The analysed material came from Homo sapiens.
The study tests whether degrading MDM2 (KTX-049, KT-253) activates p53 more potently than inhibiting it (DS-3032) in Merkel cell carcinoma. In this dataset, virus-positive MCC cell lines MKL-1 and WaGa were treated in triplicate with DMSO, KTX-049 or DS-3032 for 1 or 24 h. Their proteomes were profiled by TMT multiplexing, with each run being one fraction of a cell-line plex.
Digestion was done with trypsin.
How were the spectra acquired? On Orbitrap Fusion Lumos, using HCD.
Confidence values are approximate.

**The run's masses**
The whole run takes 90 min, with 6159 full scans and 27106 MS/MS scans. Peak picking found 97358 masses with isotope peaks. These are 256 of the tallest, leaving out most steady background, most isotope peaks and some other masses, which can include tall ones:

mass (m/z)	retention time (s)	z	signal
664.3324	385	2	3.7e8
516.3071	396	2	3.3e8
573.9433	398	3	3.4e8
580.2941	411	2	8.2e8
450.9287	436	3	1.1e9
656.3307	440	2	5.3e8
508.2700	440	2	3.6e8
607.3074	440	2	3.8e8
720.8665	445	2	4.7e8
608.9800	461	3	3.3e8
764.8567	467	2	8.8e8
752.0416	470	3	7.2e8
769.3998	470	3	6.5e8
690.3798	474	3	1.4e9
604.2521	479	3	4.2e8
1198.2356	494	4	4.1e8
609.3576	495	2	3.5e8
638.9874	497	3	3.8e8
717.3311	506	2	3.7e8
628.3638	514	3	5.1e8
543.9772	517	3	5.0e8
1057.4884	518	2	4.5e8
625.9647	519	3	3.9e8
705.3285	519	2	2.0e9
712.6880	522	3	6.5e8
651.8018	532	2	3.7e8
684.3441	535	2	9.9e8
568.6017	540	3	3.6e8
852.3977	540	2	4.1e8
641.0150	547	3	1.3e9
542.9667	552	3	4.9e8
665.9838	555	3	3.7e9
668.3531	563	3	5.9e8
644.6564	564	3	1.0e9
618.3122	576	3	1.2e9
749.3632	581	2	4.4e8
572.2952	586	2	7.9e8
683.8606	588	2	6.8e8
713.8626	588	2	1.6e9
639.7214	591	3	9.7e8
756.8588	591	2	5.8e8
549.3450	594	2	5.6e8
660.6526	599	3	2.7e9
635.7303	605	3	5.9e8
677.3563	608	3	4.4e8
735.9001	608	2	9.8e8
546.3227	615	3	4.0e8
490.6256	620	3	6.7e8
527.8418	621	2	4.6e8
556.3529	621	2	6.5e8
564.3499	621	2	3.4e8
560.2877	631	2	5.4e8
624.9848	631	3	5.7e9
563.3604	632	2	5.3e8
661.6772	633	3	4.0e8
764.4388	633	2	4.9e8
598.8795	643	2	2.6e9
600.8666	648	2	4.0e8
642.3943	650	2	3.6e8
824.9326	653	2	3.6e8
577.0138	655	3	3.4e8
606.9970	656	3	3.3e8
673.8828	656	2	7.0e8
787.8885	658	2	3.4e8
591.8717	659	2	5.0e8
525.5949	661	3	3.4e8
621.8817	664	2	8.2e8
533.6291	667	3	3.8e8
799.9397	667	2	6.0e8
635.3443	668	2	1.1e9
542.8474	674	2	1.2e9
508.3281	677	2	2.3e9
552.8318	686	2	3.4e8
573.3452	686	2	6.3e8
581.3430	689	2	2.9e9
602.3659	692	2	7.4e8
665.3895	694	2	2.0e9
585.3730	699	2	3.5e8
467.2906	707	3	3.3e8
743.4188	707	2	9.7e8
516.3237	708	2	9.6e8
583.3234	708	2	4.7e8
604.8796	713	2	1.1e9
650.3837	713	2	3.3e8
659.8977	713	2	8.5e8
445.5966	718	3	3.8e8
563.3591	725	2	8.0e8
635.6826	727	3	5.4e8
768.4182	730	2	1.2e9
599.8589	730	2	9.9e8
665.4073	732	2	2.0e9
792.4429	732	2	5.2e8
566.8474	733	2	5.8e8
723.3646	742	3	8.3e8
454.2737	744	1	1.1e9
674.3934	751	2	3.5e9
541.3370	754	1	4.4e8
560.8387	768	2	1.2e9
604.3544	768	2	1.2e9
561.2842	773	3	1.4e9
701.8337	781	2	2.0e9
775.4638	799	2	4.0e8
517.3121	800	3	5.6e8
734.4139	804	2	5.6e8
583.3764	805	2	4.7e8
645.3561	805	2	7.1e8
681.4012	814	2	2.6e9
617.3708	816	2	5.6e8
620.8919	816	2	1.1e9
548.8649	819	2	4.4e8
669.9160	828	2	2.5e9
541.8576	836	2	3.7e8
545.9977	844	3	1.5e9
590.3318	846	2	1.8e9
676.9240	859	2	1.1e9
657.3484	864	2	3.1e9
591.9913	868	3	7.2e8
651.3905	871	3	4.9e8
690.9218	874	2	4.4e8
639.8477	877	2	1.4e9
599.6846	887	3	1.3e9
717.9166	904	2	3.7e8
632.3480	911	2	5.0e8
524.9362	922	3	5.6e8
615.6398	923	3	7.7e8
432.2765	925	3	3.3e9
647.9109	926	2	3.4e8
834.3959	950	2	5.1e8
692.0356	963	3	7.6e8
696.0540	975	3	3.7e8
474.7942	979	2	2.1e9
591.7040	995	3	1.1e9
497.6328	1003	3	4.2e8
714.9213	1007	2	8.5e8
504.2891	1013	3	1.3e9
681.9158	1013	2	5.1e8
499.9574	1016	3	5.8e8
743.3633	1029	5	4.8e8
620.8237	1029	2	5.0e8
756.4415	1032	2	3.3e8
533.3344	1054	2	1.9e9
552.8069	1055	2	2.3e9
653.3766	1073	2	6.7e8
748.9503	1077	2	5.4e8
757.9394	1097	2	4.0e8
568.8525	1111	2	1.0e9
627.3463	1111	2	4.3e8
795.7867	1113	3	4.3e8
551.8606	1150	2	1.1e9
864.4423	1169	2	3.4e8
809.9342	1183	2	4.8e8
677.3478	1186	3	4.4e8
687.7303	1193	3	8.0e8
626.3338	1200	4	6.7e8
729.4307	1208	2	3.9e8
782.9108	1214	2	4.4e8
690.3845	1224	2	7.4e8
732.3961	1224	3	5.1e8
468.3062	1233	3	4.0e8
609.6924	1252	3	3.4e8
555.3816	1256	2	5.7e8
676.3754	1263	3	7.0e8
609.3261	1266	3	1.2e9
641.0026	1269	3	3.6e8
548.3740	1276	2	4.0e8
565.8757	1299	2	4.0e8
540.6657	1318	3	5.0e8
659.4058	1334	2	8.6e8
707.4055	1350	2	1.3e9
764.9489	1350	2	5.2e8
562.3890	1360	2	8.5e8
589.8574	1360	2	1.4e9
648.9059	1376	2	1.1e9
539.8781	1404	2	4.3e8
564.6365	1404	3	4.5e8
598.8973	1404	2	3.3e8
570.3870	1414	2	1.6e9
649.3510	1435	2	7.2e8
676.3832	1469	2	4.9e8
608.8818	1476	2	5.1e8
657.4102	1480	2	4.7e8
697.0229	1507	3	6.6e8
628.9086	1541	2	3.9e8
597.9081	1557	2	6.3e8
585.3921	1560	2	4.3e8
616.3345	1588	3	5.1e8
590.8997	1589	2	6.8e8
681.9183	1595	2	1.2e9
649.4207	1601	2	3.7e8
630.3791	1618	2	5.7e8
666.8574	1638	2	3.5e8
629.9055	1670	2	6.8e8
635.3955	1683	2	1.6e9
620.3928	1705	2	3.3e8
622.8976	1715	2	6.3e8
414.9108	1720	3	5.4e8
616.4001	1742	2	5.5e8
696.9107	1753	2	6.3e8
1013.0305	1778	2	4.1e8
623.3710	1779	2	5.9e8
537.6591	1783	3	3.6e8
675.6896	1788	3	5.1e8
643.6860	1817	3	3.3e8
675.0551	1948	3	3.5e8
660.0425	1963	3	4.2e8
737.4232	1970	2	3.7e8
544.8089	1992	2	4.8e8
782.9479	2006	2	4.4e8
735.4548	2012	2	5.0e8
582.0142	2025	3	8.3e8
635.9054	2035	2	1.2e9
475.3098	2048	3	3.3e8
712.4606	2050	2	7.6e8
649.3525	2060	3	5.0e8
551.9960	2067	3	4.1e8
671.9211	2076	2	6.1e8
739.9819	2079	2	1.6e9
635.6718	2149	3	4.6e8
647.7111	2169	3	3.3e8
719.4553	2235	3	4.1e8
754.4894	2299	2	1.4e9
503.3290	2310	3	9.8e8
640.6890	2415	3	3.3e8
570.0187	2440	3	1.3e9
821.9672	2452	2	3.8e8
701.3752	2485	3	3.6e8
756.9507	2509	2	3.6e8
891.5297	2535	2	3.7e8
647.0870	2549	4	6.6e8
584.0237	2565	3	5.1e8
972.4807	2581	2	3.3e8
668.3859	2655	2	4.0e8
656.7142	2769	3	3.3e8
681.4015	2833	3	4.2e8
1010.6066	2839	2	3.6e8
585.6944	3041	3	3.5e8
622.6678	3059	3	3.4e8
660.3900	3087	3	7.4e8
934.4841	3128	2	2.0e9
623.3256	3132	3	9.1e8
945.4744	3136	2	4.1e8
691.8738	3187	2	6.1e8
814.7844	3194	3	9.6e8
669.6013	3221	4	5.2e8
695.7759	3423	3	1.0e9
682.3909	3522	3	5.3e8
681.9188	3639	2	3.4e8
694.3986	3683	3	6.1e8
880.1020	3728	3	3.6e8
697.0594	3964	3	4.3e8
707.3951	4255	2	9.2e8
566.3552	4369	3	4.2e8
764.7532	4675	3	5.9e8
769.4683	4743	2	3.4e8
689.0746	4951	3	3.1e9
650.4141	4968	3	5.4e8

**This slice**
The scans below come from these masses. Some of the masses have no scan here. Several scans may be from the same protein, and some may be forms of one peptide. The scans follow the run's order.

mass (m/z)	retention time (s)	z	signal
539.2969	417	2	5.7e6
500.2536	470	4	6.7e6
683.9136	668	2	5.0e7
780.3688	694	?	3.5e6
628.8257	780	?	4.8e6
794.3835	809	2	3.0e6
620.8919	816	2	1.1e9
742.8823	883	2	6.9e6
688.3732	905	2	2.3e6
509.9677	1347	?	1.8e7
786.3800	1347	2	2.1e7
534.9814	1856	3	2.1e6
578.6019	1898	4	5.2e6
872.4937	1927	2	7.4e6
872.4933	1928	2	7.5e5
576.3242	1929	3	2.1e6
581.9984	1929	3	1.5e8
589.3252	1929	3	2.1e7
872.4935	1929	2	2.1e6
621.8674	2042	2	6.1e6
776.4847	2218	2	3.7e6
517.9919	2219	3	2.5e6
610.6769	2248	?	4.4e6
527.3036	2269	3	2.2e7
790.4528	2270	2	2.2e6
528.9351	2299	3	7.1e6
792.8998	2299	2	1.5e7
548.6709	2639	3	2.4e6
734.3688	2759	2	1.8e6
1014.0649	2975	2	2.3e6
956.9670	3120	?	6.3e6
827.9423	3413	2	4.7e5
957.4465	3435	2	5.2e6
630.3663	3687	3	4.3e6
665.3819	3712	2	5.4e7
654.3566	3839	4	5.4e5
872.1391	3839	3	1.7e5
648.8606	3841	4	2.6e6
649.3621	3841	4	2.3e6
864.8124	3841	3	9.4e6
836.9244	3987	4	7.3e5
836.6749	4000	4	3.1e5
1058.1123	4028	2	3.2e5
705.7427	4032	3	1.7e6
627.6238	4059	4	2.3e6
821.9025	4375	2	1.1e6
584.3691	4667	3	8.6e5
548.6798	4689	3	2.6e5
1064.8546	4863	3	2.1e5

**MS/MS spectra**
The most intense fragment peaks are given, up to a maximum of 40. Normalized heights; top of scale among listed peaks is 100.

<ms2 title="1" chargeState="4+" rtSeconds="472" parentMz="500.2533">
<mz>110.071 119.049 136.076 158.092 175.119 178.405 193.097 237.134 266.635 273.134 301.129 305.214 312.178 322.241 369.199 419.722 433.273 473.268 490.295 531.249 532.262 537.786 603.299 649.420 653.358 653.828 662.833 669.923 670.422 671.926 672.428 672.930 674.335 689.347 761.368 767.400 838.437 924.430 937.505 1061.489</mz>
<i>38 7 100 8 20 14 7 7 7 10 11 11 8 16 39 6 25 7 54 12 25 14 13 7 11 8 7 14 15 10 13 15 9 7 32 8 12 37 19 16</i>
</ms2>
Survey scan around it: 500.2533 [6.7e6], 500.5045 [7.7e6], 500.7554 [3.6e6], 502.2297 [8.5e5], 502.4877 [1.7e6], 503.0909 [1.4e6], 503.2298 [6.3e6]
Proposed sequence: [TMTpro]-QGYNAVHYSAAYGHR
Match probability: 99%
From: Serine/threonine-protein phosphatase 6 regulatory ankyrin repeat subunit A (ANKRD28, O15084)
Annotated peaks:
immonium Y: 136.076
b2: 490.295
y3: 369.199
immonium H: 110.071
y8: 924.430
y7: 761.368
y4: 532.262
b1: 433.273
y1: 175.119
b6: 937.505
y9: 1061.489
b7++: 537.786
y5: 603.299
b5: 838.437
y9++: 531.249
b3: 653.358
cleaved tag: 305.214
int(HY): 301.129
int(HY-CO): 273.134
y6: 674.335
b4: 767.400
b9-H2O++: 653.828
y1-NH3: 158.092
y2: 312.178
y4++: 266.635
b9++: 662.833
b10-H2O++: 689.347
b2-NH3: 473.268
int(VH): 237.134

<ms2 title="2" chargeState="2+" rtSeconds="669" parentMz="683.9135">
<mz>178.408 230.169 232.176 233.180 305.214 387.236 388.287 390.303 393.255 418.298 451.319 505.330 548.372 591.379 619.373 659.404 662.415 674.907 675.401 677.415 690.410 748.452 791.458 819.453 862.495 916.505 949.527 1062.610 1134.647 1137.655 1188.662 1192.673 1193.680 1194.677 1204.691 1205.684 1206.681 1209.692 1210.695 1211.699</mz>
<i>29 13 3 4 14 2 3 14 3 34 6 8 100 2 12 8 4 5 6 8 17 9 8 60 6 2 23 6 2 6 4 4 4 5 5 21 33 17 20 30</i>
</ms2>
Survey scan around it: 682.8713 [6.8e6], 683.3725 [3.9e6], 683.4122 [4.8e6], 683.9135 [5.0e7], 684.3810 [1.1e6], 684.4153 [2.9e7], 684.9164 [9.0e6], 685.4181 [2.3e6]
Proposed sequence: [TMTpro]-ISNAEPK[TMTpro]
Match probability: 99%
From: TAR DNA-binding protein 43 (TARDBP, Q13148)
Annotated peaks:
y2: 548.372
b5: 819.453
b1: 418.298
y6: 949.527
b4: 690.410
cleaved tag: 305.214
a1: 390.303
b3: 619.373
y4: 748.452
y3: 677.415
a5: 791.458
y3-H2O: 659.404
b2: 505.330
p-NH3++: 675.401
y1: 451.319
y5: 862.495
p-H2O++: 674.907
a4: 662.415
b6: 916.505
a3: 591.379

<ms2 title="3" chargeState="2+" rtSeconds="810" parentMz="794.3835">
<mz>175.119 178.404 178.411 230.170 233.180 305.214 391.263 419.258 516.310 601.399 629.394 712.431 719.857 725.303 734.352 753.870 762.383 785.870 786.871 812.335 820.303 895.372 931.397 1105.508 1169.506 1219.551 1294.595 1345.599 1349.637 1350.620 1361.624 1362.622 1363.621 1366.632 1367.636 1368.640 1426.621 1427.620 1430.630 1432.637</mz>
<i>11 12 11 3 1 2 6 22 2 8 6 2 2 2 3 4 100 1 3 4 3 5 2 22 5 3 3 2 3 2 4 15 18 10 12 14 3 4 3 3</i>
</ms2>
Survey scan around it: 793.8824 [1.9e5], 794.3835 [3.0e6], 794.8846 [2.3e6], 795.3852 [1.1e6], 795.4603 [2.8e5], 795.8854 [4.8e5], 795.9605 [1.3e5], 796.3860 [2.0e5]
Proposed sequence: [TMTpro]-NPIM[Oxidation]SQC[Carbamidomethyl]FDR
Match probability: 99%
From: Unconventional myosin-Ic (MYO1C, O00159)
Annotated peaks:
p-CH4SO++: 762.383
b1: 419.258
y9-CH4SO: 1105.508
y1: 175.119
a3: 601.399
a1: 391.263
b3: 629.394
y9: 1169.506
y7-CH4SO: 895.372
y6: 812.335
b9-CH4SO: 1349.637
y5: 725.303
cleaved tag: 305.214
b2: 516.310
b4-CH4SO: 712.431
p-NH3++: 785.870

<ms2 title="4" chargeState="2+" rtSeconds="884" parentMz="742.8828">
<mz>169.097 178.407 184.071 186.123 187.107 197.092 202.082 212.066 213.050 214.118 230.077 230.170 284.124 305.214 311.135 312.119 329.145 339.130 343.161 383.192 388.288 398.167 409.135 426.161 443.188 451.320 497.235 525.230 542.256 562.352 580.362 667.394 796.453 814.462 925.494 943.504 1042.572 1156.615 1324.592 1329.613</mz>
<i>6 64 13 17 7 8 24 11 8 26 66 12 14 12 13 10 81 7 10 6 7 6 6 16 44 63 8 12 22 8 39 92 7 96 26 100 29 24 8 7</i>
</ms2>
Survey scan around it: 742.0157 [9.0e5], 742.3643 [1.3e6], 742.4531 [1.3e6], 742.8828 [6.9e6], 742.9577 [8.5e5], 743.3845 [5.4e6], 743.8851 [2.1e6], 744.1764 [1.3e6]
Proposed sequence: NDVNVEFSEK[TMTpro]
Match probability: 99%
From: Protein SGT1 homolog (SUGT1, Q9Y2Z0)
Annotated peaks:
y5: 943.504
y4: 814.462
y3: 667.394
b3: 329.145
b2: 230.077
y1: 451.320
b4: 443.188
y2: 580.362
y6: 1042.572
y5-H2O: 925.494
int(VN): 214.118
a2: 202.082
y7: 1156.615
b5: 542.256
int(VN-CO): 186.123
b4-NH3: 426.161
b3-H2O: 311.135
cleaved tag: 305.214
b5-NH3: 525.230
b2-H2O: 212.066
int(NVE): 343.161
b3-NH3: 312.119
b2-NH3: 213.050
y2-H2O: 562.352
y4-H2O: 796.453

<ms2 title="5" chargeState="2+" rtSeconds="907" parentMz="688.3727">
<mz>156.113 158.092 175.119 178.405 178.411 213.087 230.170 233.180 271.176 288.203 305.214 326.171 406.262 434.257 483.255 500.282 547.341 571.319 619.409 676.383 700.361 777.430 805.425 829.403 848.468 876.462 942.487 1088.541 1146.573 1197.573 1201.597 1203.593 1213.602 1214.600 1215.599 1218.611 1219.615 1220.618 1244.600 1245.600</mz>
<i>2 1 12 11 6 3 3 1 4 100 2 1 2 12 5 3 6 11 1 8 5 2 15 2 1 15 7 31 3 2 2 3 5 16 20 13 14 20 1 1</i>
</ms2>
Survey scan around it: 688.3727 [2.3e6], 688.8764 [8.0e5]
Proposed sequence: [TMTpro]-EIEEAPDIR
Match probability: 99%
From: RNA polymerase II subunit A C-terminal domain phosphatase (CTDP1, Q9Y5B0)
Annotated peaks:
y2: 288.203
b7: 1088.541
b4: 805.425
b5: 876.462
y1: 175.119
b1: 434.257
y5: 571.319
b3: 676.383
y8: 942.487
b2: 547.341
y6: 700.361
y4-NH3: 483.255
y2-NH3: 271.176
y4: 500.282
int(PD): 213.087
a4: 777.430
y7: 829.403
cleaved tag: 305.214
a1: 406.262
a5: 848.468
y1-NH3: 158.092
int(PDI): 326.171

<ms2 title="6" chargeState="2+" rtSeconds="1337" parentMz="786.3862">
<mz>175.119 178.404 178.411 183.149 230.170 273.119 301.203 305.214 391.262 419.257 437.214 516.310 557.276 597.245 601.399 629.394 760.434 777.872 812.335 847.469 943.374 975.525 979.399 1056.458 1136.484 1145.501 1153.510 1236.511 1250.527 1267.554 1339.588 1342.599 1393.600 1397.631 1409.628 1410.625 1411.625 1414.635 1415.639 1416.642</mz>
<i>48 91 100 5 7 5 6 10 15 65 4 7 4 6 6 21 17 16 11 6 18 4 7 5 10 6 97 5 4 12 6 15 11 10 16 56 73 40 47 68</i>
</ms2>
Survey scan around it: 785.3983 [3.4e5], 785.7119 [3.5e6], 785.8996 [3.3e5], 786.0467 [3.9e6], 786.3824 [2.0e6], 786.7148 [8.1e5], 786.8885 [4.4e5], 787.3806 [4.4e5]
Against scan 3, this peptide measures about 15.99 Da lighter. The peaks in common include that scan's b1, b2, b3, y1 and y6. Moved by the same mass: scan 3's y9 to 1153.510.
Proposed sequence: [TMTpro]-NPIMSQC[Carbamidomethyl]FDR
Match probability: 99%
From: Unconventional myosin-Ic (MYO1C, O00159)
Annotated peaks:
y9: 1153.510
b1: 419.257
y1: 175.119
b3: 629.394
y7: 943.374
b4: 760.434
p-NH3++: 777.872
a1: 391.262
y6: 812.335
cleaved tag: 305.214
y9-NH3: 1136.484
b2: 516.310
y4: 597.245
a3: 601.399
b5: 847.469
y2-NH3: 273.119
y8: 1056.458
y3: 437.214
b6: 975.525
int(PIMSQ): 557.276

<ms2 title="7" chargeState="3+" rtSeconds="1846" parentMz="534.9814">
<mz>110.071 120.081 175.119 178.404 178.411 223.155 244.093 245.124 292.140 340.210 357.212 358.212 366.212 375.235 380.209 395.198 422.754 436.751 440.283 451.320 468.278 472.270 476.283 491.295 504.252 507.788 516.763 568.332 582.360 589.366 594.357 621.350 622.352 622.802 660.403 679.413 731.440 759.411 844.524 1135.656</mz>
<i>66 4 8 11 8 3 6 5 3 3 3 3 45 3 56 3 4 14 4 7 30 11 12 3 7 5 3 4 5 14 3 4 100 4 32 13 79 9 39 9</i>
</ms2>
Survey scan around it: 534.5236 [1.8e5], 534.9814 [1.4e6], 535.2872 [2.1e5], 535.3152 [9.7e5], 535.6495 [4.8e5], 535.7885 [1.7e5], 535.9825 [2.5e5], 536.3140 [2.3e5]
Proposed sequence: [TMTpro]-YPGHLAAITLSR
Match probability: 99%
From: Actin-related protein 5 (ACTR5, Q9H9F9)
Annotated peaks:
b3: 622.352
y7: 731.440
immonium H: 110.071
b4++: 380.209
y8: 844.524
y6: 660.403
b1: 468.278
y5: 589.366
b5++: 436.751
y4: 476.283
b6++: 472.270
y11: 1135.656
b4: 759.411
y1: 175.119
y2-NH3: 245.124
b7++: 507.788
y11++: 568.332
a1: 440.283
y3-NH3: 358.212
int(PGH): 292.140
y9++: 491.295
a3: 594.357
int(AAIT): 357.212
y3: 375.235

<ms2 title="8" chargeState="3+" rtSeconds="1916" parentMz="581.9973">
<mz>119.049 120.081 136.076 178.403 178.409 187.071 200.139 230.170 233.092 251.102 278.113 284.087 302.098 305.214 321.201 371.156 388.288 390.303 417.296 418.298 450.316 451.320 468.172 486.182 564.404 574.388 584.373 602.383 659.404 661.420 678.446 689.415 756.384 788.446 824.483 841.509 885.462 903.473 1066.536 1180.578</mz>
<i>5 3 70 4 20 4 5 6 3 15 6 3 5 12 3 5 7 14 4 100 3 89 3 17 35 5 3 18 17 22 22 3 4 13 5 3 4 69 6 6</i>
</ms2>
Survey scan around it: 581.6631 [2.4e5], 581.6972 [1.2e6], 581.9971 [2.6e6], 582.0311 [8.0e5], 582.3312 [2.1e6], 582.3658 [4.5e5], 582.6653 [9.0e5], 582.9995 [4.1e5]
Proposed sequence: [TMTpro]-LPSGEDYNLK[TMTpro]
Match probability: 99%
From: Protein SGT1 homolog (SUGT1, Q9Y2Z0)
Annotated peaks:
b1: 418.298
y1: 451.320
immonium Y: 136.076
b6: 903.473
y2: 564.404
y3-NH3: 661.420
y3: 678.446
b3: 602.383
b4: 659.404
int(PSGED): 486.182
a1: 390.303
b5: 788.446
cleaved tag: 305.214
int(YN): 278.113
b7: 1066.536
b8: 1180.578
a3: 574.388
y4-NH3: 824.483
int(PSGE): 371.156
int(GED): 302.098
int(GE): 187.071
b6-H2O: 885.462
b3-H2O: 584.373
y4: 841.509
int(GED-H2O): 284.087

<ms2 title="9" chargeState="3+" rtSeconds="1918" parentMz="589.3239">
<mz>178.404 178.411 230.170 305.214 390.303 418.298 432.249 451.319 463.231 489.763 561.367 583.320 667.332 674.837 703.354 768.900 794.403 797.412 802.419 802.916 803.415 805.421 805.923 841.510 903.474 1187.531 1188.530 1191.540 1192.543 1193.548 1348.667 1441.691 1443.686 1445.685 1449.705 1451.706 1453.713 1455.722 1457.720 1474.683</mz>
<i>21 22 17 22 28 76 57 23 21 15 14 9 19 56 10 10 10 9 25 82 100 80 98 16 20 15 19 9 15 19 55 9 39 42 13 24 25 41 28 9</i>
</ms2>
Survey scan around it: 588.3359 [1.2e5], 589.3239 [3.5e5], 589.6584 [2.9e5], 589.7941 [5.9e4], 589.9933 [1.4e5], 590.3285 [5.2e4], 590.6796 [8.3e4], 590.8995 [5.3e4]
Proposed sequence: [TMTpro]-LPSGEDYNLK[TMTpro] and a sodium ion in place of a proton (+21.982 Da), position not fixed by the fragments
Match probability: 30%
From: Protein SGT1 homolog (SUGT1, Q9Y2Z0), if the peptide is right
Annotated peaks:
b1: 418.298
y9++: 674.837
y9: 1348.667
a1: 390.303
y1: 451.319
cleaved tag: 305.214
y4: 841.510
y5++: 489.763
p-H2O+++: 583.320

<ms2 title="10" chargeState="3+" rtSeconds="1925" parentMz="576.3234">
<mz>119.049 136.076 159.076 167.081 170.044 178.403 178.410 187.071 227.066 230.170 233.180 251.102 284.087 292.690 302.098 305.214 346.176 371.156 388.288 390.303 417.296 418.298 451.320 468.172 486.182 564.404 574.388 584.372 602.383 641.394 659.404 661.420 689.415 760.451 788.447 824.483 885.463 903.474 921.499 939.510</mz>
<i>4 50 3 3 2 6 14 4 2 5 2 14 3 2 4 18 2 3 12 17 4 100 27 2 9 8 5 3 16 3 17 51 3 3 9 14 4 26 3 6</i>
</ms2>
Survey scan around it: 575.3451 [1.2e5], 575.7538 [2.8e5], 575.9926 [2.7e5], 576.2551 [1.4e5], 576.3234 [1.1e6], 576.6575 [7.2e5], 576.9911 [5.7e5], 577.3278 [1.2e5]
Compared with scan 8, this peptide measures about 17.02 Da lighter. Recurring here: that scan's b1, b3, b4, b5, b6, y1 and y2. Shifted by that mass: scan 8's y3 to 661.420, y4 to 824.483.
Proposed sequence: [TMTpro]-LPSGEDYN[Ammonia-loss]LK[TMTpro]
Match probability: 75%
From: Protein SGT1 homolog (SUGT1, Q9Y2Z0), if the peptide is right
Annotated peaks:
b1: 418.298
y3: 661.420
immonium Y: 136.076
y1: 451.320
b6: 903.474
cleaved tag: 305.214
b4: 659.404
a1: 390.303
b3: 602.383
y4: 824.483
b5: 788.447
int(PSGED): 486.182
y2: 564.404
y5: 939.510
a3: 574.388
int(GE): 187.071
int(GED): 302.098
b6-H2O: 885.463
int(GED-H2O): 284.087
int(PSGE): 371.156
b3-H2O: 584.372
b4-H2O: 641.394
int(GE-CO): 159.076
a5: 760.451
y5-H2O: 921.499

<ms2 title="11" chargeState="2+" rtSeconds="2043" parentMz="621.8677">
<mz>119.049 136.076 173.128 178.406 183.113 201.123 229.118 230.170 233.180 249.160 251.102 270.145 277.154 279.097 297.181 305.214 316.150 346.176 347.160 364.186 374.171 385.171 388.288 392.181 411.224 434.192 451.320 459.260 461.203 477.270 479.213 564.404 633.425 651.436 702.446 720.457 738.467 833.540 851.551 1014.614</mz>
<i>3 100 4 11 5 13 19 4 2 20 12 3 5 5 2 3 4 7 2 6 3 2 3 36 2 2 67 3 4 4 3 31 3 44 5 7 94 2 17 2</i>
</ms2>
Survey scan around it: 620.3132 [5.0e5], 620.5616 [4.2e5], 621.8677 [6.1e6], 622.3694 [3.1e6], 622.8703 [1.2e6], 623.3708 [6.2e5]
Proposed sequence: LDYLSSLK[TMTpro]
Match probability: 99%
From: Amino acid transporter heavy chain SLC3A2 (SLC3A2, P08195)
Annotated peaks:
immonium Y: 136.076
y4: 738.467
y1: 451.320
y3: 651.436
b3: 392.181
y2: 564.404
int(YL-CO): 249.160
b2: 229.118
y5: 851.551
a2: 201.123
int(DY-CO): 251.102
y4-H2O: 720.457
a3: 364.186
int(YL): 277.154
int(DY): 279.097
cleaved tag: 305.214
int(DYLS): 479.213
b3-H2O: 374.171
y3-H2O: 633.425
y6: 1014.614
y5-H2O: 833.540

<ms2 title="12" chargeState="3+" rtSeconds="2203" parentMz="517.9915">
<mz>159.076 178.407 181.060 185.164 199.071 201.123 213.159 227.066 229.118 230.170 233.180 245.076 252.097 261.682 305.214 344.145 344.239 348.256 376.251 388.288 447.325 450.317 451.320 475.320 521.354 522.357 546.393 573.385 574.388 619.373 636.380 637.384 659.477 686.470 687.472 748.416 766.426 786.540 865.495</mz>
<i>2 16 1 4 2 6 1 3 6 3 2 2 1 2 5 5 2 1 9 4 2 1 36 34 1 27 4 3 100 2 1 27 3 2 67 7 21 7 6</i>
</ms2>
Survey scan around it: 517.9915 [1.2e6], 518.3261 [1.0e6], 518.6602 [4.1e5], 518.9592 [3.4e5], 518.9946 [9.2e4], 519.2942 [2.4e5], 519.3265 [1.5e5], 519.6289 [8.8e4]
Proposed sequence: [TMTpro]-AVVIVEDAK[TMTpro]
Match probability: 99%
From: Unconventional myosin-Ic (MYO1C, O00159)
Annotated peaks:
b3: 574.388
b4: 687.472
y1: 451.320
b2: 475.320
y3: 637.384
y2: 522.357
y4: 766.426
b1: 376.251
y4-H2O: 748.416
b5: 786.540
int(VE): 229.118
y5: 865.495
int(VE-CO): 201.123
int(VED): 344.145
cleaved tag: 305.214
a3: 546.393
int(VI-CO): 185.164
a4: 659.477
int(ED-H2O): 227.066
y2++: 261.682
a2: 447.325
y3-H2O: 619.373
int(ED): 245.076
int(VI): 213.159
a1: 348.256

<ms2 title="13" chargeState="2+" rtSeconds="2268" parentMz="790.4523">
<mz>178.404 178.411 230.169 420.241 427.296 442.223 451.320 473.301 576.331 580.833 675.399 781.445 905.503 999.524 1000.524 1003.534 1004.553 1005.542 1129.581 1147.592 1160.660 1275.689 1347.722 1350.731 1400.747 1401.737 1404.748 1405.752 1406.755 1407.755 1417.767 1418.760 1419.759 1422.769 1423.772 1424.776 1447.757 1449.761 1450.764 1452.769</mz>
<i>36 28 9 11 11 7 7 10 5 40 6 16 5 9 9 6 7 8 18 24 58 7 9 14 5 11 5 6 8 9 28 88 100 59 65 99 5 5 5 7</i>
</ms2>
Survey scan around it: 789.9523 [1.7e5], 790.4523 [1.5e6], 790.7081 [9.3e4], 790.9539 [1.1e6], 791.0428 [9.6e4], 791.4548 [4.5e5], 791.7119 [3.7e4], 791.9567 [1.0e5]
Proposed sequence: [TMTpro]-DGVVFGVEK[TMTpro] with a sodium ion in place of a proton (+21.982 Da) (unlocalised)
Match probability: 90%
From: Proteasome subunit alpha type-3 (PSMA3, P25788)
Annotated peaks:
y8: 1160.660
y8++: 580.833
b8: 1129.581
p-H2O++: 781.445
b1: 420.241
y1: 451.320
b4: 675.399
b3: 576.331
y5: 905.503

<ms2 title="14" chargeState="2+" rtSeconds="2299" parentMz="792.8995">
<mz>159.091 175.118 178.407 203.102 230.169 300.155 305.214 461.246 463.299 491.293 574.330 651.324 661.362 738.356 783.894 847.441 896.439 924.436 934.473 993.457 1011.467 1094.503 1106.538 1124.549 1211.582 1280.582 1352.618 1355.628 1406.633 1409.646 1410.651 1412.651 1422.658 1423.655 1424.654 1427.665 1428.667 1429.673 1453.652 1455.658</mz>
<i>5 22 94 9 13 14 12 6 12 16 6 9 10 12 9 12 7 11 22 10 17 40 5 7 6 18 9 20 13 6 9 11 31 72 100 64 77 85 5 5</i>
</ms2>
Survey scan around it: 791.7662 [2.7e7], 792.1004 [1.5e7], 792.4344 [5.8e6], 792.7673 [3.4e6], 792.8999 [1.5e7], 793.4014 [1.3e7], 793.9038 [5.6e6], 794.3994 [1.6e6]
Proposed sequence: [TMTpro]-WC[Carbamidomethyl]SWSLSQAR
Match probability: 99%
From: Amino acid transporter heavy chain SLC3A2 (SLC3A2, P08195)
Annotated peaks:
y9: 1094.503
y1: 175.118
y8: 934.473
b5: 1011.467
b1: 491.293
a1: 463.299
cleaved tag: 305.214
b3: 738.356
y7: 847.441
b4: 924.436
y6: 661.362
b5-H2O: 993.457
p-H2O++: 783.894
b2: 651.324
a4: 896.439
b6: 1124.549
y5: 574.330
y4: 461.246
b7: 1211.582
immonium W: 159.091
b6-H2O: 1106.538

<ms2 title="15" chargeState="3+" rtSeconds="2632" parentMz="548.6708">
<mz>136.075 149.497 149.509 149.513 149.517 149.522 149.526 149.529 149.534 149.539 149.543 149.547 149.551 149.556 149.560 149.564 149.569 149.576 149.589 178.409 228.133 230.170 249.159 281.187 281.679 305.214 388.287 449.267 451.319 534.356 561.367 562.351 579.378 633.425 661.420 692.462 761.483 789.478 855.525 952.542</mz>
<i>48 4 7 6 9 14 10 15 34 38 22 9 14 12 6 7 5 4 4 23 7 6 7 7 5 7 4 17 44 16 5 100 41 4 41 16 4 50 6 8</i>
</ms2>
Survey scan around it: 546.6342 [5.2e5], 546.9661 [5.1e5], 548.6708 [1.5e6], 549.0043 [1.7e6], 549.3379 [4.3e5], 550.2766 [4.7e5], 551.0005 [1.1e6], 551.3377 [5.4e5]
Proposed sequence: [TMTpro]-SGIVQYLQK[TMTpro]
Match probability: 99%
From: Endoplasmic reticulum aminopeptidase 1 (ERAP1, Q9NZ08)
Annotated peaks:
b3: 562.351
b5: 789.478
immonium Y: 136.075
y1: 451.319
b4: 661.420
y2: 579.378
b2: 449.267
a3: 534.356
y3: 692.462
b6: 952.542
int(VQ): 228.133
cleaved tag: 305.214
y4: 855.525
y2-H2O: 561.367
y2-NH3++: 281.679
a5: 761.483
a4: 633.425

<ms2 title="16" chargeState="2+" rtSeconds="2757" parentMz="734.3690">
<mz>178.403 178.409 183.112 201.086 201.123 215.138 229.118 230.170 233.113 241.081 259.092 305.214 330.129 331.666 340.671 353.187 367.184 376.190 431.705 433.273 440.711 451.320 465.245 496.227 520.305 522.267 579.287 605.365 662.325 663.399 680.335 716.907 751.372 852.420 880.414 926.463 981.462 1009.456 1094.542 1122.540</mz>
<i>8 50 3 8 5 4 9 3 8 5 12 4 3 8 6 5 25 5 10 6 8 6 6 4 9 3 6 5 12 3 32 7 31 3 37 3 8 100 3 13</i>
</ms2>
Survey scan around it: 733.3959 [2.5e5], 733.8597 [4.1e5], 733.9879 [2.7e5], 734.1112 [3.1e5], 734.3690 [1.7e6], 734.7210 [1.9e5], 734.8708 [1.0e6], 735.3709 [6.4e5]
Proposed sequence: [TMTpro]-C[Carbamidomethyl]GGTAEEILDV
Match probability: 99%
From: Ceramide glucosyltransferase (UGCG, Q16739)
Annotated peaks:
b7: 1009.456
b6: 880.414
b4: 680.335
b5: 751.372
b8: 1122.540
b4-H2O: 662.325
int(EE): 259.092
int(LD): 229.118
a7: 981.462
int(AE): 201.086
y2: 233.113
b3: 579.287
b1: 465.245
int(EE-H2O): 241.081
int(LD-CO): 201.123
cleaved tag: 305.214
a8: 1094.542
b2: 522.267
int(AEE): 330.129
a6: 852.420

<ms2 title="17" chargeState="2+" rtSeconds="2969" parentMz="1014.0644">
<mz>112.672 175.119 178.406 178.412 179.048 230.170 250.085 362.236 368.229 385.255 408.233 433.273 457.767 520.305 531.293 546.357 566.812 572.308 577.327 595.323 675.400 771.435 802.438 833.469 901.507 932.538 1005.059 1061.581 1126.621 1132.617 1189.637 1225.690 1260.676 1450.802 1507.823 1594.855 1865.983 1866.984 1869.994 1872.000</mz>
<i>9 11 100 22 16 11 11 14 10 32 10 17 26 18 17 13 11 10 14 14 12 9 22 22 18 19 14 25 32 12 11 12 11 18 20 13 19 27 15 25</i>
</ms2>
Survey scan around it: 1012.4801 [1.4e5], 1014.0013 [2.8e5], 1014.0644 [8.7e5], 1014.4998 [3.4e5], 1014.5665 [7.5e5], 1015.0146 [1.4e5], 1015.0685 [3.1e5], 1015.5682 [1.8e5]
Proposed sequence: [TMTpro]-GASGPQVGNALGSLEPLR
Match probability: 99%
From: Actin-related protein 5 (ACTR5, Q9H9F9)
Annotated peaks:
y3: 385.255
y11: 1126.621
b6: 802.438
y15: 1507.823
y14: 1450.802
b3: 520.305
b7: 901.507
b2: 433.273
b4: 577.327
p-H2O++: 1005.059
b1: 362.236
y16: 1594.855
y12: 1225.690
y1: 175.119
y3-NH3: 368.229
y7: 771.435

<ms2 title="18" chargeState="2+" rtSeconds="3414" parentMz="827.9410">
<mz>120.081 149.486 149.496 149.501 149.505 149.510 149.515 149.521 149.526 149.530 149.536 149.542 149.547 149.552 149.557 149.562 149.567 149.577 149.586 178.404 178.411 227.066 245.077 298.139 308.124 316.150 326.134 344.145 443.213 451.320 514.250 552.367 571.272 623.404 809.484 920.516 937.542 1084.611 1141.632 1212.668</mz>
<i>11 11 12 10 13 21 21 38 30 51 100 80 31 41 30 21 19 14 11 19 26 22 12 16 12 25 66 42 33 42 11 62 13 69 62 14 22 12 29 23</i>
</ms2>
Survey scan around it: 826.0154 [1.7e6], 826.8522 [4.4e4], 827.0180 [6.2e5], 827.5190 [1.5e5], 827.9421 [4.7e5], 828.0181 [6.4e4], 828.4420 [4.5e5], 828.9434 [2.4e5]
Proposed sequence: unknown

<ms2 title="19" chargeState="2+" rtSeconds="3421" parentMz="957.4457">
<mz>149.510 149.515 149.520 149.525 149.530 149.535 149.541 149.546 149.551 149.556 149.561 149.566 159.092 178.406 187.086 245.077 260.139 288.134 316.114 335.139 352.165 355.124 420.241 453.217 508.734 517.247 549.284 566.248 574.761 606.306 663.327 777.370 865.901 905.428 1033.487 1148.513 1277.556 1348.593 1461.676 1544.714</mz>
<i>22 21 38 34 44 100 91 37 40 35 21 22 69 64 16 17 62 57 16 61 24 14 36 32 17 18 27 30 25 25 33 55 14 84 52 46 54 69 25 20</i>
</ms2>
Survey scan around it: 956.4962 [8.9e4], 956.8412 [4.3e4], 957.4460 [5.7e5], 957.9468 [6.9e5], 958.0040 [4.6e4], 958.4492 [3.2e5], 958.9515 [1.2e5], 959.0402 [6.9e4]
Proposed sequence: [TMTpro]-DEGGNQQDEAITWF
Match probability: 99%
From: Bifunctional arginine demethylase and lysyl-hydroxylase JMJD6 (JMJD6, Q6NYC1)
Annotated peaks:
b6: 905.428
immonium W: 159.092
b10: 1348.593
int(TW-CO): 260.139
int(TW): 288.134
b5: 777.370
b9: 1277.556
b7: 1033.487
b8: 1148.513
b1: 420.241
b4: 663.327
y3: 453.217
b2: 549.284
b3: 606.306
b11: 1461.676
y2: 352.165
b12-H2O: 1544.714
int(DE): 245.077
int(DEA): 316.114

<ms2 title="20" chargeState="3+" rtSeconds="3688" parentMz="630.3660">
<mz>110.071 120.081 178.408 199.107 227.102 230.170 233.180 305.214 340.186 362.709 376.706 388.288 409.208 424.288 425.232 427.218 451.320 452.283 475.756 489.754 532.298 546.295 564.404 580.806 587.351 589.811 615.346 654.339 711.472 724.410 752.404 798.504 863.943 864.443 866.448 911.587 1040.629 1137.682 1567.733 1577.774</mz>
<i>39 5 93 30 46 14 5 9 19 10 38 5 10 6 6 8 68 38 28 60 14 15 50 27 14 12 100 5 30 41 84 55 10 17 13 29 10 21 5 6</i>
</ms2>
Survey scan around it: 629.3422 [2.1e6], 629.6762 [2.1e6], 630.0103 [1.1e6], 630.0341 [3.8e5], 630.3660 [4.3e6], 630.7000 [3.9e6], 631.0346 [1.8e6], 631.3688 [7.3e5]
Proposed sequence: [TMTpro]-FYHPELSFLK[TMTpro]
Match probability: 99%
From: Nephrocystin-4 (NPHP4, O75161)
Annotated peaks:
b2: 615.346
b3: 752.404
y1: 451.320
b5++: 489.754
y4: 798.504
y2: 564.404
int(PE): 227.102
a3: 724.410
immonium H: 110.071
b1: 452.283
b3++: 376.706
int(PE-CO): 199.107
y3: 711.472
y5: 911.587
b7-H2O++: 580.806
y7: 1137.682
int(PEL): 340.186
b6++: 546.295
a2: 587.351
b7++: 589.811
y6: 1040.629
cleaved tag: 305.214
int(PELS): 427.218
a1: 424.288
b4++: 425.232
b8-H2O++: 654.339
immonium F: 120.081

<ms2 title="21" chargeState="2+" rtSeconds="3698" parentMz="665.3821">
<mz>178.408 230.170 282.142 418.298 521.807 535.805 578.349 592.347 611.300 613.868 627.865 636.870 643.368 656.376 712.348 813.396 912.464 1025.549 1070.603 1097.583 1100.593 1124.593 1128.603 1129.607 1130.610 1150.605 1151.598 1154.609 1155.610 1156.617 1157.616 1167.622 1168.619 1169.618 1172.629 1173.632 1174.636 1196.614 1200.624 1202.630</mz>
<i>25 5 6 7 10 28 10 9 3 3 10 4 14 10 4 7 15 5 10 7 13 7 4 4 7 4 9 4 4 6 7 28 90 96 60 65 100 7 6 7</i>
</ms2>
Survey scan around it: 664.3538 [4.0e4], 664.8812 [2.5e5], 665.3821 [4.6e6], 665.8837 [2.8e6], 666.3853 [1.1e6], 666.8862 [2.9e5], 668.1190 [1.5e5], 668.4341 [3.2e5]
Proposed sequence: [TMTpro]-LVTTVTEIAG plus a sodium ion in place of a proton (+21.982 Da), site not determined
Match probability: 40%
From: Adenylyl cyclase-associated protein 1 (CAP1, Q01518), if the peptide is right
Annotated peaks:
y9: 912.464
p-H2O++: 656.376
b7: 1070.603
b1: 418.298
y8: 813.396
y7: 712.348
y6: 611.300

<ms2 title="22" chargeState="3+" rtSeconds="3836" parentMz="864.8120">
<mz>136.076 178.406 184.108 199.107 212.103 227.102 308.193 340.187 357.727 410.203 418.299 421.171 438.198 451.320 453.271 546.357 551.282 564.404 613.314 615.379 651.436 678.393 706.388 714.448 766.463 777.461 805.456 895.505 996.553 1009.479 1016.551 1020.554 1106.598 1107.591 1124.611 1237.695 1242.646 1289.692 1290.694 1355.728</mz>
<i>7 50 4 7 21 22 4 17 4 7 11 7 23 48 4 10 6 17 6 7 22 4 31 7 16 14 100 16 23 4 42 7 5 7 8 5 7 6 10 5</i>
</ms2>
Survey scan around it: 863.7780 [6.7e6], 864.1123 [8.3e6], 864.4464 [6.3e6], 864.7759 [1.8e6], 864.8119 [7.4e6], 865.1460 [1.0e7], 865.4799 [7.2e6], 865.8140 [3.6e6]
Proposed sequence: [TMTpro]-LQC[Carbamidomethyl]VPNPELLQTEDSLK[TMTpro]
Match probability: 99%
From: Protein VAC14 homolog (VAC14, Q08AM6)
Annotated peaks:
b4: 805.456
y1: 451.320
b6: 1016.551
b3: 706.388
y6: 996.553
int(PNPE): 438.198
y3: 651.436
int(PE): 227.102
int(PN): 212.103
y2: 564.404
int(PEL): 340.187
y4: 766.463
y5: 895.505
a4: 777.461
b1: 418.299
b2: 546.357
y7: 1124.611
y7-NH3: 1107.591
b8: 1242.646
int(PE-CO): 199.107
int(PNPEL): 551.282
y8: 1237.695
y7-H2O: 1106.598
b9: 1355.728
int(PN-CO): 184.108
int(PELL): 453.271
a3: 678.393

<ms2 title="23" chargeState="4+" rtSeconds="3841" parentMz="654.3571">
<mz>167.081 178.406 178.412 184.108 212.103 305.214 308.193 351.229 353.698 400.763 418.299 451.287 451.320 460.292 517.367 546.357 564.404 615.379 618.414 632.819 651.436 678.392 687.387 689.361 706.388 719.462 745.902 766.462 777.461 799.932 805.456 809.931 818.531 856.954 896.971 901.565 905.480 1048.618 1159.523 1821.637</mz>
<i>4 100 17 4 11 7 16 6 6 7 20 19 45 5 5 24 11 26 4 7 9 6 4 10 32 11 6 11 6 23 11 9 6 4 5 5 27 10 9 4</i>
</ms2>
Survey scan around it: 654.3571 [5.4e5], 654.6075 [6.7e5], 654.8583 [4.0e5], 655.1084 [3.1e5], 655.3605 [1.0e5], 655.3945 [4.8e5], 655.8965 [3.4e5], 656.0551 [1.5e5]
Against scan 22, the neutral mass is about 21.99 Da heavier. Recurring here: that scan's b1, b2, b3, b4, y1, y2, y3 and y4.
Proposed sequence: [TMTpro]-LQC[Carbamidomethyl]VPNPELLQTEDSLK[TMTpro], carrying a sodium ion in place of a proton (+21.982 Da) at an undetermined site
Match probability: 90%
From: Protein VAC14 homolog (VAC14, Q08AM6)
Annotated peaks:
y1: 451.320
b3: 706.388
y13++: 905.480
b2: 546.357
y11++: 799.932
b1: 418.299
int(PN): 212.103
y2: 564.404
b4: 805.456
y4: 766.462
b3-NH3: 689.361
y3: 651.436
cleaved tag: 305.214
a4: 777.461
a3: 678.392
y13-NH3++: 896.971
int(PN-CO): 184.108
y12++: 856.954

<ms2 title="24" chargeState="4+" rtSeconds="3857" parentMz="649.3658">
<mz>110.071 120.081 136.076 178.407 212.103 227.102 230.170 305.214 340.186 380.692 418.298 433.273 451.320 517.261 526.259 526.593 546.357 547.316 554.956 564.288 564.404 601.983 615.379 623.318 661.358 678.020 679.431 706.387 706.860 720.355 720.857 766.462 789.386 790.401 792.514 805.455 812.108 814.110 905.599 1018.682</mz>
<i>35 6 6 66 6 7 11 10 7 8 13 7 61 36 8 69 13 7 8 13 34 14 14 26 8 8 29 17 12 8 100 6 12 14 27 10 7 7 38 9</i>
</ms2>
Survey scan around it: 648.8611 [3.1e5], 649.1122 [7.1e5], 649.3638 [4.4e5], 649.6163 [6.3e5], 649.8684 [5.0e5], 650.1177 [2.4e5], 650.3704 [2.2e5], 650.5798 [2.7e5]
Proposed sequence: [TMTpro]-LQC[Carbamidomethyl]VPNPELLQTEDSLK[TMTpro] selected as M+2
Match probability: 80%
From: Protein VAC14 homolog (VAC14, Q08AM6), if the peptide is right
Annotated peaks:
y1: 451.320
y2: 564.404
b3: 706.387
b1: 418.298
b2: 546.357
b4: 805.455
cleaved tag: 305.214
y4: 766.462

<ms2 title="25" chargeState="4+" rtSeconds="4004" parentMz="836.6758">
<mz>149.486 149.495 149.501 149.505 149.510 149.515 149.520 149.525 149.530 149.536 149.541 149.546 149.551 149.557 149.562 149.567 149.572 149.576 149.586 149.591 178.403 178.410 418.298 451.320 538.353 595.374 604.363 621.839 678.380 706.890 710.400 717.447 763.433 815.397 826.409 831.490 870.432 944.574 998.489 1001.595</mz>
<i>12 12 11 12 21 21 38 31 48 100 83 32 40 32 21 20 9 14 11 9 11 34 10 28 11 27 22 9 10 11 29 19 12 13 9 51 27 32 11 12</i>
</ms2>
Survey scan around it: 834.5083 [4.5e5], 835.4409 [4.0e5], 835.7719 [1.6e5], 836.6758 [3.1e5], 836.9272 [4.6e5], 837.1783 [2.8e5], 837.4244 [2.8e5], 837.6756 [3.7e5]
Proposed sequence: [TMTpro]-LGELNIGM[Oxidation]DGLGNEVSALNQQC[Carbamidomethyl]N[Deamidated]GSK[TMTpro]
Match probability: 90%
From: WD repeat-containing protein 47 (WDR47, O94967)
Annotated peaks:
b5: 831.490
b6: 944.574
y4: 710.400
y1: 451.320
y5: 870.432
y3: 595.374
b3: 604.363
b4: 717.447
b7: 1001.595
y2: 538.353
y6: 998.489
b1: 418.298

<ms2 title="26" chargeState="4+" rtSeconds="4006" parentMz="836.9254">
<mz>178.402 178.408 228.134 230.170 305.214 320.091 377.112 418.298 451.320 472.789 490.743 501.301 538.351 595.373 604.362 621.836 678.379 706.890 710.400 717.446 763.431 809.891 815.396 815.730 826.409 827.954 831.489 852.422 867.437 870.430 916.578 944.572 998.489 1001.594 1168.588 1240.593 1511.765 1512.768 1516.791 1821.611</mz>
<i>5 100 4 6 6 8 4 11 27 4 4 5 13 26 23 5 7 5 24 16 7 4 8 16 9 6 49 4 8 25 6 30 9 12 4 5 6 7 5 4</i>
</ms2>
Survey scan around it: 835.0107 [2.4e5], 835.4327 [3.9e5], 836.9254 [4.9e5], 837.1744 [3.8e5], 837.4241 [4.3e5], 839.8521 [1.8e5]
Proposed sequence: [TMTpro]-LGELNIGM[Oxidation]DGLGNEVSALNQQC[Carbamidomethyl]N[Deamidated]GSK[TMTpro] selected as M+1
Match probability: 90%
From: WD repeat-containing protein 47 (WDR47, O94967)
Annotated peaks:
b5: 831.489
b6: 944.572
y1: 451.320
y3: 595.373
y5: 870.430
y4: 710.400
b3: 604.362
b4: 717.446
y2: 538.351
b7: 1001.594
b1: 418.298
y6: 998.489
int(GM[Oxidation]D): 320.091
a6: 916.578
cleaved tag: 305.214
y8: 1240.593
y6-H2O++: 490.743
y5-H2O: 852.422
int(GM[Oxidation]DG): 377.112
int(LN): 228.134

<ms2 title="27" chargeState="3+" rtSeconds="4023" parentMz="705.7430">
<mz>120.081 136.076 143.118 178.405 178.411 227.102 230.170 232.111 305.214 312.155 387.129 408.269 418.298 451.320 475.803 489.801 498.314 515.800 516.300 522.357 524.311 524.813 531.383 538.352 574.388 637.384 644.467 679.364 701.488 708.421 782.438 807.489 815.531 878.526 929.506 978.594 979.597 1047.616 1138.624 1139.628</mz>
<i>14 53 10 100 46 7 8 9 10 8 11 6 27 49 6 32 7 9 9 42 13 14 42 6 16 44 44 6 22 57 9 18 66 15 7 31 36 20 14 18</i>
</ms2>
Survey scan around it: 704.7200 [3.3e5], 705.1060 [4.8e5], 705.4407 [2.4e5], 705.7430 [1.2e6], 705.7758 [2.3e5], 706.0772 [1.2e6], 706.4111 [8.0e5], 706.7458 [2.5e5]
Proposed sequence: [TMTpro]-ILLGNYC[Carbamidomethyl]VAVADAK[TMTpro]
Match probability: 99%
From: Protein SGT1 homolog (SUGT1, Q9Y2Z0)
Annotated peaks:
b5: 815.531
y4: 708.421
immonium Y: 136.076
y1: 451.320
y3: 637.384
b3: 644.467
y2: 522.357
b2: 531.383
b6 13C: 979.597
b6: 978.594
b1: 418.298
b4: 701.488
b7 13C: 1139.628
y5: 807.489
y6: 878.526
b7: 1138.624
cleaved tag: 305.214

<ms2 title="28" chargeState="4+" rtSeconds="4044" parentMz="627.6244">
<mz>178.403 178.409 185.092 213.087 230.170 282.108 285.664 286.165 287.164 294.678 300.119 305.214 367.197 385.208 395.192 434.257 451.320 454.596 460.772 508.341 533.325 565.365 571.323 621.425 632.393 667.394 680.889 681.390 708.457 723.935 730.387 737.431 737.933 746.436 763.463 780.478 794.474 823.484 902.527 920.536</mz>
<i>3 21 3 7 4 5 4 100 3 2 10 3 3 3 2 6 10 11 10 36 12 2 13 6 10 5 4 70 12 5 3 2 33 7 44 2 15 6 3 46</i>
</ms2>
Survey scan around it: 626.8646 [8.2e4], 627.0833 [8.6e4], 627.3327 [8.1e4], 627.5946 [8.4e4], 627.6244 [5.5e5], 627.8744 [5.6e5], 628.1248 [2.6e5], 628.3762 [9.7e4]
Proposed sequence: no peptide assigned

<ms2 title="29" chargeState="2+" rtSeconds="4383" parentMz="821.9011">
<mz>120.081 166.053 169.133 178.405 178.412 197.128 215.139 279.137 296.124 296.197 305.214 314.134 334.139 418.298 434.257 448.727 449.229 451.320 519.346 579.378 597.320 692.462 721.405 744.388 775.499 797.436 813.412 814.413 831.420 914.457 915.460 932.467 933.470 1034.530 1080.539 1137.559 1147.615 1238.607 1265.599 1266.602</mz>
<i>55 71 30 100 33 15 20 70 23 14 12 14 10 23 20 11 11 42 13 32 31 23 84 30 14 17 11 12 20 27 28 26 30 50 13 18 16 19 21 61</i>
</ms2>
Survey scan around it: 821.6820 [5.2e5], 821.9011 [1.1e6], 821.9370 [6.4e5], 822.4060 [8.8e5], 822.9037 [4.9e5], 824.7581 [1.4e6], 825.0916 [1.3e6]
Proposed sequence: [TMTpro]-EYFSTFGEVLM[Oxidation]
Match probability: 99%
From: TAR DNA-binding protein 43 (TARDBP, Q13148)
Annotated peaks:
y1: 166.053
y2: 279.137
immonium F: 120.081
b2: 597.320
b5 13C: 933.470
b3: 744.388
b5-H2O 13C: 915.460
b5-H2O: 914.457
b5: 932.467
b8: 1265.599
b1: 434.257
y2-CH4SO: 215.139
b4: 831.420
cleaved tag: 305.214
b4-H2O: 813.412
int(FGE): 334.139

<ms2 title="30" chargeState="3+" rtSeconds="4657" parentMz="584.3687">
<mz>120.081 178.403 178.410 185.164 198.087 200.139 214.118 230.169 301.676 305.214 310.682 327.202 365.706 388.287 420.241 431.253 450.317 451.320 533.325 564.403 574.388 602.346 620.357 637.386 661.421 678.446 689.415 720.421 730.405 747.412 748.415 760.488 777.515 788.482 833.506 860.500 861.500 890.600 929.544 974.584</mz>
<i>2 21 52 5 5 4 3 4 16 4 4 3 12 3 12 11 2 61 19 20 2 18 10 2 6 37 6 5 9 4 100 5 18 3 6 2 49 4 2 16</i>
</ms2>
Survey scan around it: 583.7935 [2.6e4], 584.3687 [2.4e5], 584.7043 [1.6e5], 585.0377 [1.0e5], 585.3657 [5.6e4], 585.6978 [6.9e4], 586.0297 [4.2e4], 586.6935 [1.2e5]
Proposed sequence: [TMTpro]-DLSQILVNIK[TMTpro]
Match probability: 99%
From: Enhancer of polycomb homolog 1 (EPC1, Q9H2F5)
Annotated peaks:
b4: 748.415
y1: 451.320
b5: 861.500
y3: 678.446
y2: 564.403
b2: 533.325
b3-H2O: 602.346
y4: 777.515
b6: 974.584
b1: 420.241
b3: 620.357
b4-H2O: 730.405
a5: 833.506
y3-NH3: 661.421
y4-NH3: 760.488
a4: 720.421
y5: 890.600
cleaved tag: 305.214
int(VN): 214.118
int(LVN): 327.202

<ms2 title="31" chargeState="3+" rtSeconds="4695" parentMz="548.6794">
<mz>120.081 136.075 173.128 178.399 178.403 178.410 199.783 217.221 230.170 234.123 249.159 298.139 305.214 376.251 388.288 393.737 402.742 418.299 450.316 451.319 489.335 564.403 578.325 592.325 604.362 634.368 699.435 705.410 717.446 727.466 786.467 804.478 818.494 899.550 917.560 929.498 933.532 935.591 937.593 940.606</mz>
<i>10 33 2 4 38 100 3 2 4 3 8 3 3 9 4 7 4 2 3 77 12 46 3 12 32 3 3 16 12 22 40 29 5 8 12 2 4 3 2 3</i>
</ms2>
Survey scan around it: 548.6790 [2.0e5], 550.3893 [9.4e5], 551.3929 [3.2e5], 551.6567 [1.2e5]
Proposed sequence: [TMTpro]-ALDLSLYLK[TMTpro]
Match probability: 99%
From: Endoplasmic reticulum aminopeptidase 1 (ERAP1, Q9NZ08)
Annotated peaks:
y1: 451.319
y2: 564.403
b5-H2O: 786.467
immonium Y: 136.075
b3: 604.362
b5: 804.478
y3: 727.466
b4: 717.446
b2: 489.335
b6: 917.560
b1: 376.251
b6-H2O: 899.550
b4-H2O: 699.435
cleaved tag: 305.214

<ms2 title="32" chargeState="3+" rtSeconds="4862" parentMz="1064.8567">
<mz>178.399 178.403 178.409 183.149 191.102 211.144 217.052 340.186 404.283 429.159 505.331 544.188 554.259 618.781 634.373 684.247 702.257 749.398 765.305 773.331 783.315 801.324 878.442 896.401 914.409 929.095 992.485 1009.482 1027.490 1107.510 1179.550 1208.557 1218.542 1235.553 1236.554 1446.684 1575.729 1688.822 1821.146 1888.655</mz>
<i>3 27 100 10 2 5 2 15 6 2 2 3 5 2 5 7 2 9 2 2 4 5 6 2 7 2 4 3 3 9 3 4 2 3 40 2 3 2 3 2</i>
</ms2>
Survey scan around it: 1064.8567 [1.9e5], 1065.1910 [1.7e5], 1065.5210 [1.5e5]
Proposed sequence: [TMTpro]-VTEDENDEPIEIPSEDDGTVLLSTVTA
Match probability: 90%
From: TAR DNA-binding protein 43 (TARDBP, Q13148)
Annotated peaks:
b8: 1236.554
int(EPI): 340.186
b7: 1107.510
b4: 749.398
b5: 878.442
b1: 404.283
b3: 634.373
b6: 992.485
a8: 1208.557
b11: 1575.729
int(PSEDD): 544.188
y2: 191.102
int(PSED): 429.159
b12: 1688.822
b8-H2O: 1218.542
b10: 1446.684
b2: 505.331

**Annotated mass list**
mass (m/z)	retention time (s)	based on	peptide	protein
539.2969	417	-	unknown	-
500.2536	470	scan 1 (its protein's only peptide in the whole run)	[TMTpro]-QGYNAVHYSAAYGHR	ANKRD28 (rests on one peptide)
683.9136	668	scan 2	[TMTpro]-ISNAEPK[TMTpro]	TARDBP
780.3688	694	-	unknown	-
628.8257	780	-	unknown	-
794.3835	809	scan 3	[TMTpro]-NPIM[Oxidation]SQC[Carbamidomethyl]FDR	MYO1C
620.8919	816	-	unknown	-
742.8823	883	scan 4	NDVNVEFSEK[TMTpro]	SUGT1
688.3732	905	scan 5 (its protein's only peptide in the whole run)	[TMTpro]-EIEEAPDIR	CTDP1 (rests on one peptide)
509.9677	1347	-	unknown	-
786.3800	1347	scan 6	[TMTpro]-NPIMSQC[Carbamidomethyl]FDR	MYO1C
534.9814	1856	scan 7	[TMTpro]-YPGHLAAITLSR	ACTR5
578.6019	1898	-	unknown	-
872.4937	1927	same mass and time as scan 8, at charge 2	[TMTpro]-LPSGEDYNLK[TMTpro]	SUGT1
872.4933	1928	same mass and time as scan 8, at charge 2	[TMTpro]-LPSGEDYNLK[TMTpro]	SUGT1
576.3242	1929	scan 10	[TMTpro]-LPSGEDYN[Ammonia-loss]LK[TMTpro] (uncertain)	SUGT1, if the peptide is right
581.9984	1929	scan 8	[TMTpro]-LPSGEDYNLK[TMTpro]	SUGT1
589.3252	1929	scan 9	[TMTpro]-LPSGEDYNLK[TMTpro], carrying a sodium ion in place of a proton (+21.982 Da) at an undetermined site (only a guess)	SUGT1, if the peptide is right
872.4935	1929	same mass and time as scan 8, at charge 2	[TMTpro]-LPSGEDYNLK[TMTpro]	SUGT1
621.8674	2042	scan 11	LDYLSSLK[TMTpro]	SLC3A2
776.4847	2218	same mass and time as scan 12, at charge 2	[TMTpro]-AVVIVEDAK[TMTpro]	MYO1C
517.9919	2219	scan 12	[TMTpro]-AVVIVEDAK[TMTpro]	MYO1C
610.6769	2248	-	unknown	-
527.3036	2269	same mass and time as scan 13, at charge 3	[TMTpro]-DGVVFGVEK[TMTpro] with a sodium ion in place of a proton (+21.982 Da); the site is not settled	PSMA3
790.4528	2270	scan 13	[TMTpro]-DGVVFGVEK[TMTpro] plus a sodium ion in place of a proton (+21.982 Da), site not determined	PSMA3
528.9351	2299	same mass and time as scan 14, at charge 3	[TMTpro]-WC[Carbamidomethyl]SWSLSQAR	SLC3A2
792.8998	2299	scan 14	[TMTpro]-WC[Carbamidomethyl]SWSLSQAR	SLC3A2
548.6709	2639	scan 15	[TMTpro]-SGIVQYLQK[TMTpro]	ERAP1
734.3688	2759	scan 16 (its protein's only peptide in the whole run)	[TMTpro]-C[Carbamidomethyl]GGTAEEILDV	UGCG (rests on one peptide)
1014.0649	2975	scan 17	[TMTpro]-GASGPQVGNALGSLEPLR	ACTR5
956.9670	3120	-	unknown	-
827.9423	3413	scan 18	unknown	-
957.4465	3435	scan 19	[TMTpro]-DEGGNQQDEAITWF	JMJD6
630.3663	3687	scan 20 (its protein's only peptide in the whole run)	[TMTpro]-FYHPELSFLK[TMTpro]	NPHP4 (rests on one peptide)
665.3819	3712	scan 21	[TMTpro]-LVTTVTEIAG with a sodium ion in place of a proton (+21.982 Da); the site is not settled (only a guess)	CAP1, if the peptide is right
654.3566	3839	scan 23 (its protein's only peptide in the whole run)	[TMTpro]-LQC[Carbamidomethyl]VPNPELLQTEDSLK[TMTpro] and a sodium ion in place of a proton (+21.982 Da), position not fixed by the fragments	VAC14 (rests on one peptide)
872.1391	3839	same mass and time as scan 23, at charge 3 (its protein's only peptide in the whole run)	[TMTpro]-LQC[Carbamidomethyl]VPNPELLQTEDSLK[TMTpro], carrying a sodium ion in place of a proton (+21.982 Da) at an undetermined site	VAC14 (rests on one peptide)
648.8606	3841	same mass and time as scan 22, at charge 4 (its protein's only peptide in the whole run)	[TMTpro]-LQC[Carbamidomethyl]VPNPELLQTEDSLK[TMTpro]	VAC14 (rests on one peptide)
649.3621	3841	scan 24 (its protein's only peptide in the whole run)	[TMTpro]-LQC[Carbamidomethyl]VPNPELLQTEDSLK[TMTpro] selected as M+2 (uncertain)	VAC14, if the peptide is right (rests on one peptide)
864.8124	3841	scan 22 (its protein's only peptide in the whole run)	[TMTpro]-LQC[Carbamidomethyl]VPNPELLQTEDSLK[TMTpro]	VAC14 (rests on one peptide)
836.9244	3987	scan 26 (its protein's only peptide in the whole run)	[TMTpro]-LGELNIGM[Oxidation]DGLGNEVSALNQQC[Carbamidomethyl]N[Deamidated]GSK[TMTpro] selected as M+1	WDR47 (rests on one peptide)
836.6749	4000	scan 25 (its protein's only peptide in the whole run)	[TMTpro]-LGELNIGM[Oxidation]DGLGNEVSALNQQC[Carbamidomethyl]N[Deamidated]GSK[TMTpro]	WDR47 (rests on one peptide)
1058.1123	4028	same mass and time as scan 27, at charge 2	[TMTpro]-ILLGNYC[Carbamidomethyl]VAVADAK[TMTpro]	SUGT1
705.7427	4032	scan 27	[TMTpro]-ILLGNYC[Carbamidomethyl]VAVADAK[TMTpro]	SUGT1
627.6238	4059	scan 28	unknown	-
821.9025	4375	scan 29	[TMTpro]-EYFSTFGEVLM[Oxidation]	TARDBP
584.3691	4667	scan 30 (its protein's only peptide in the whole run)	[TMTpro]-DLSQILVNIK[TMTpro]	EPC1 (rests on one peptide)
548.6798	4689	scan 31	[TMTpro]-ALDLSLYLK[TMTpro]	ERAP1
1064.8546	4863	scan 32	[TMTpro]-VTEDENDEPIEIPSEDDGTVLLSTVTA	TARDBP

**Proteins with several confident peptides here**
- Scans 2, 29 and 32: 3 peptides of TAR DNA-binding protein 43 (TARDBP, Q13148). These scans cover residues 7-33, 122-132 and 257-263 of its 414 residues.
- Scans 3, 6 and 12: 2 peptides of Unconventional myosin-Ic (MYO1C, O00159). These scans cover residues 579-588 and 946-954 of its 1063 residues.
- Scans 4, 8 and 27: 3 peptides of Protein SGT1 homolog (SUGT1, Q9Y2Z0). These scans cover residues 56-69, 195-204 and 212-221 of its 365 residues. Scans 9 and 10 may belong here too.
- Scans 7 and 17: 2 peptides of Actin-related protein 5 (ACTR5, Q9H9F9). These scans cover residues 74-91 and 230-241 of its 607 residues.
- Scans 11 and 14: 2 peptides of Amino acid transporter heavy chain SLC3A2 (SLC3A2, P08195). These scans cover residues 248-255 and 430-439 of its 630 residues.
- Scans 15 and 31: 2 peptides of Endoplasmic reticulum aminopeptidase 1 (ERAP1, Q9NZ08). These scans cover residues 459-467 and 657-665 of its 941 residues.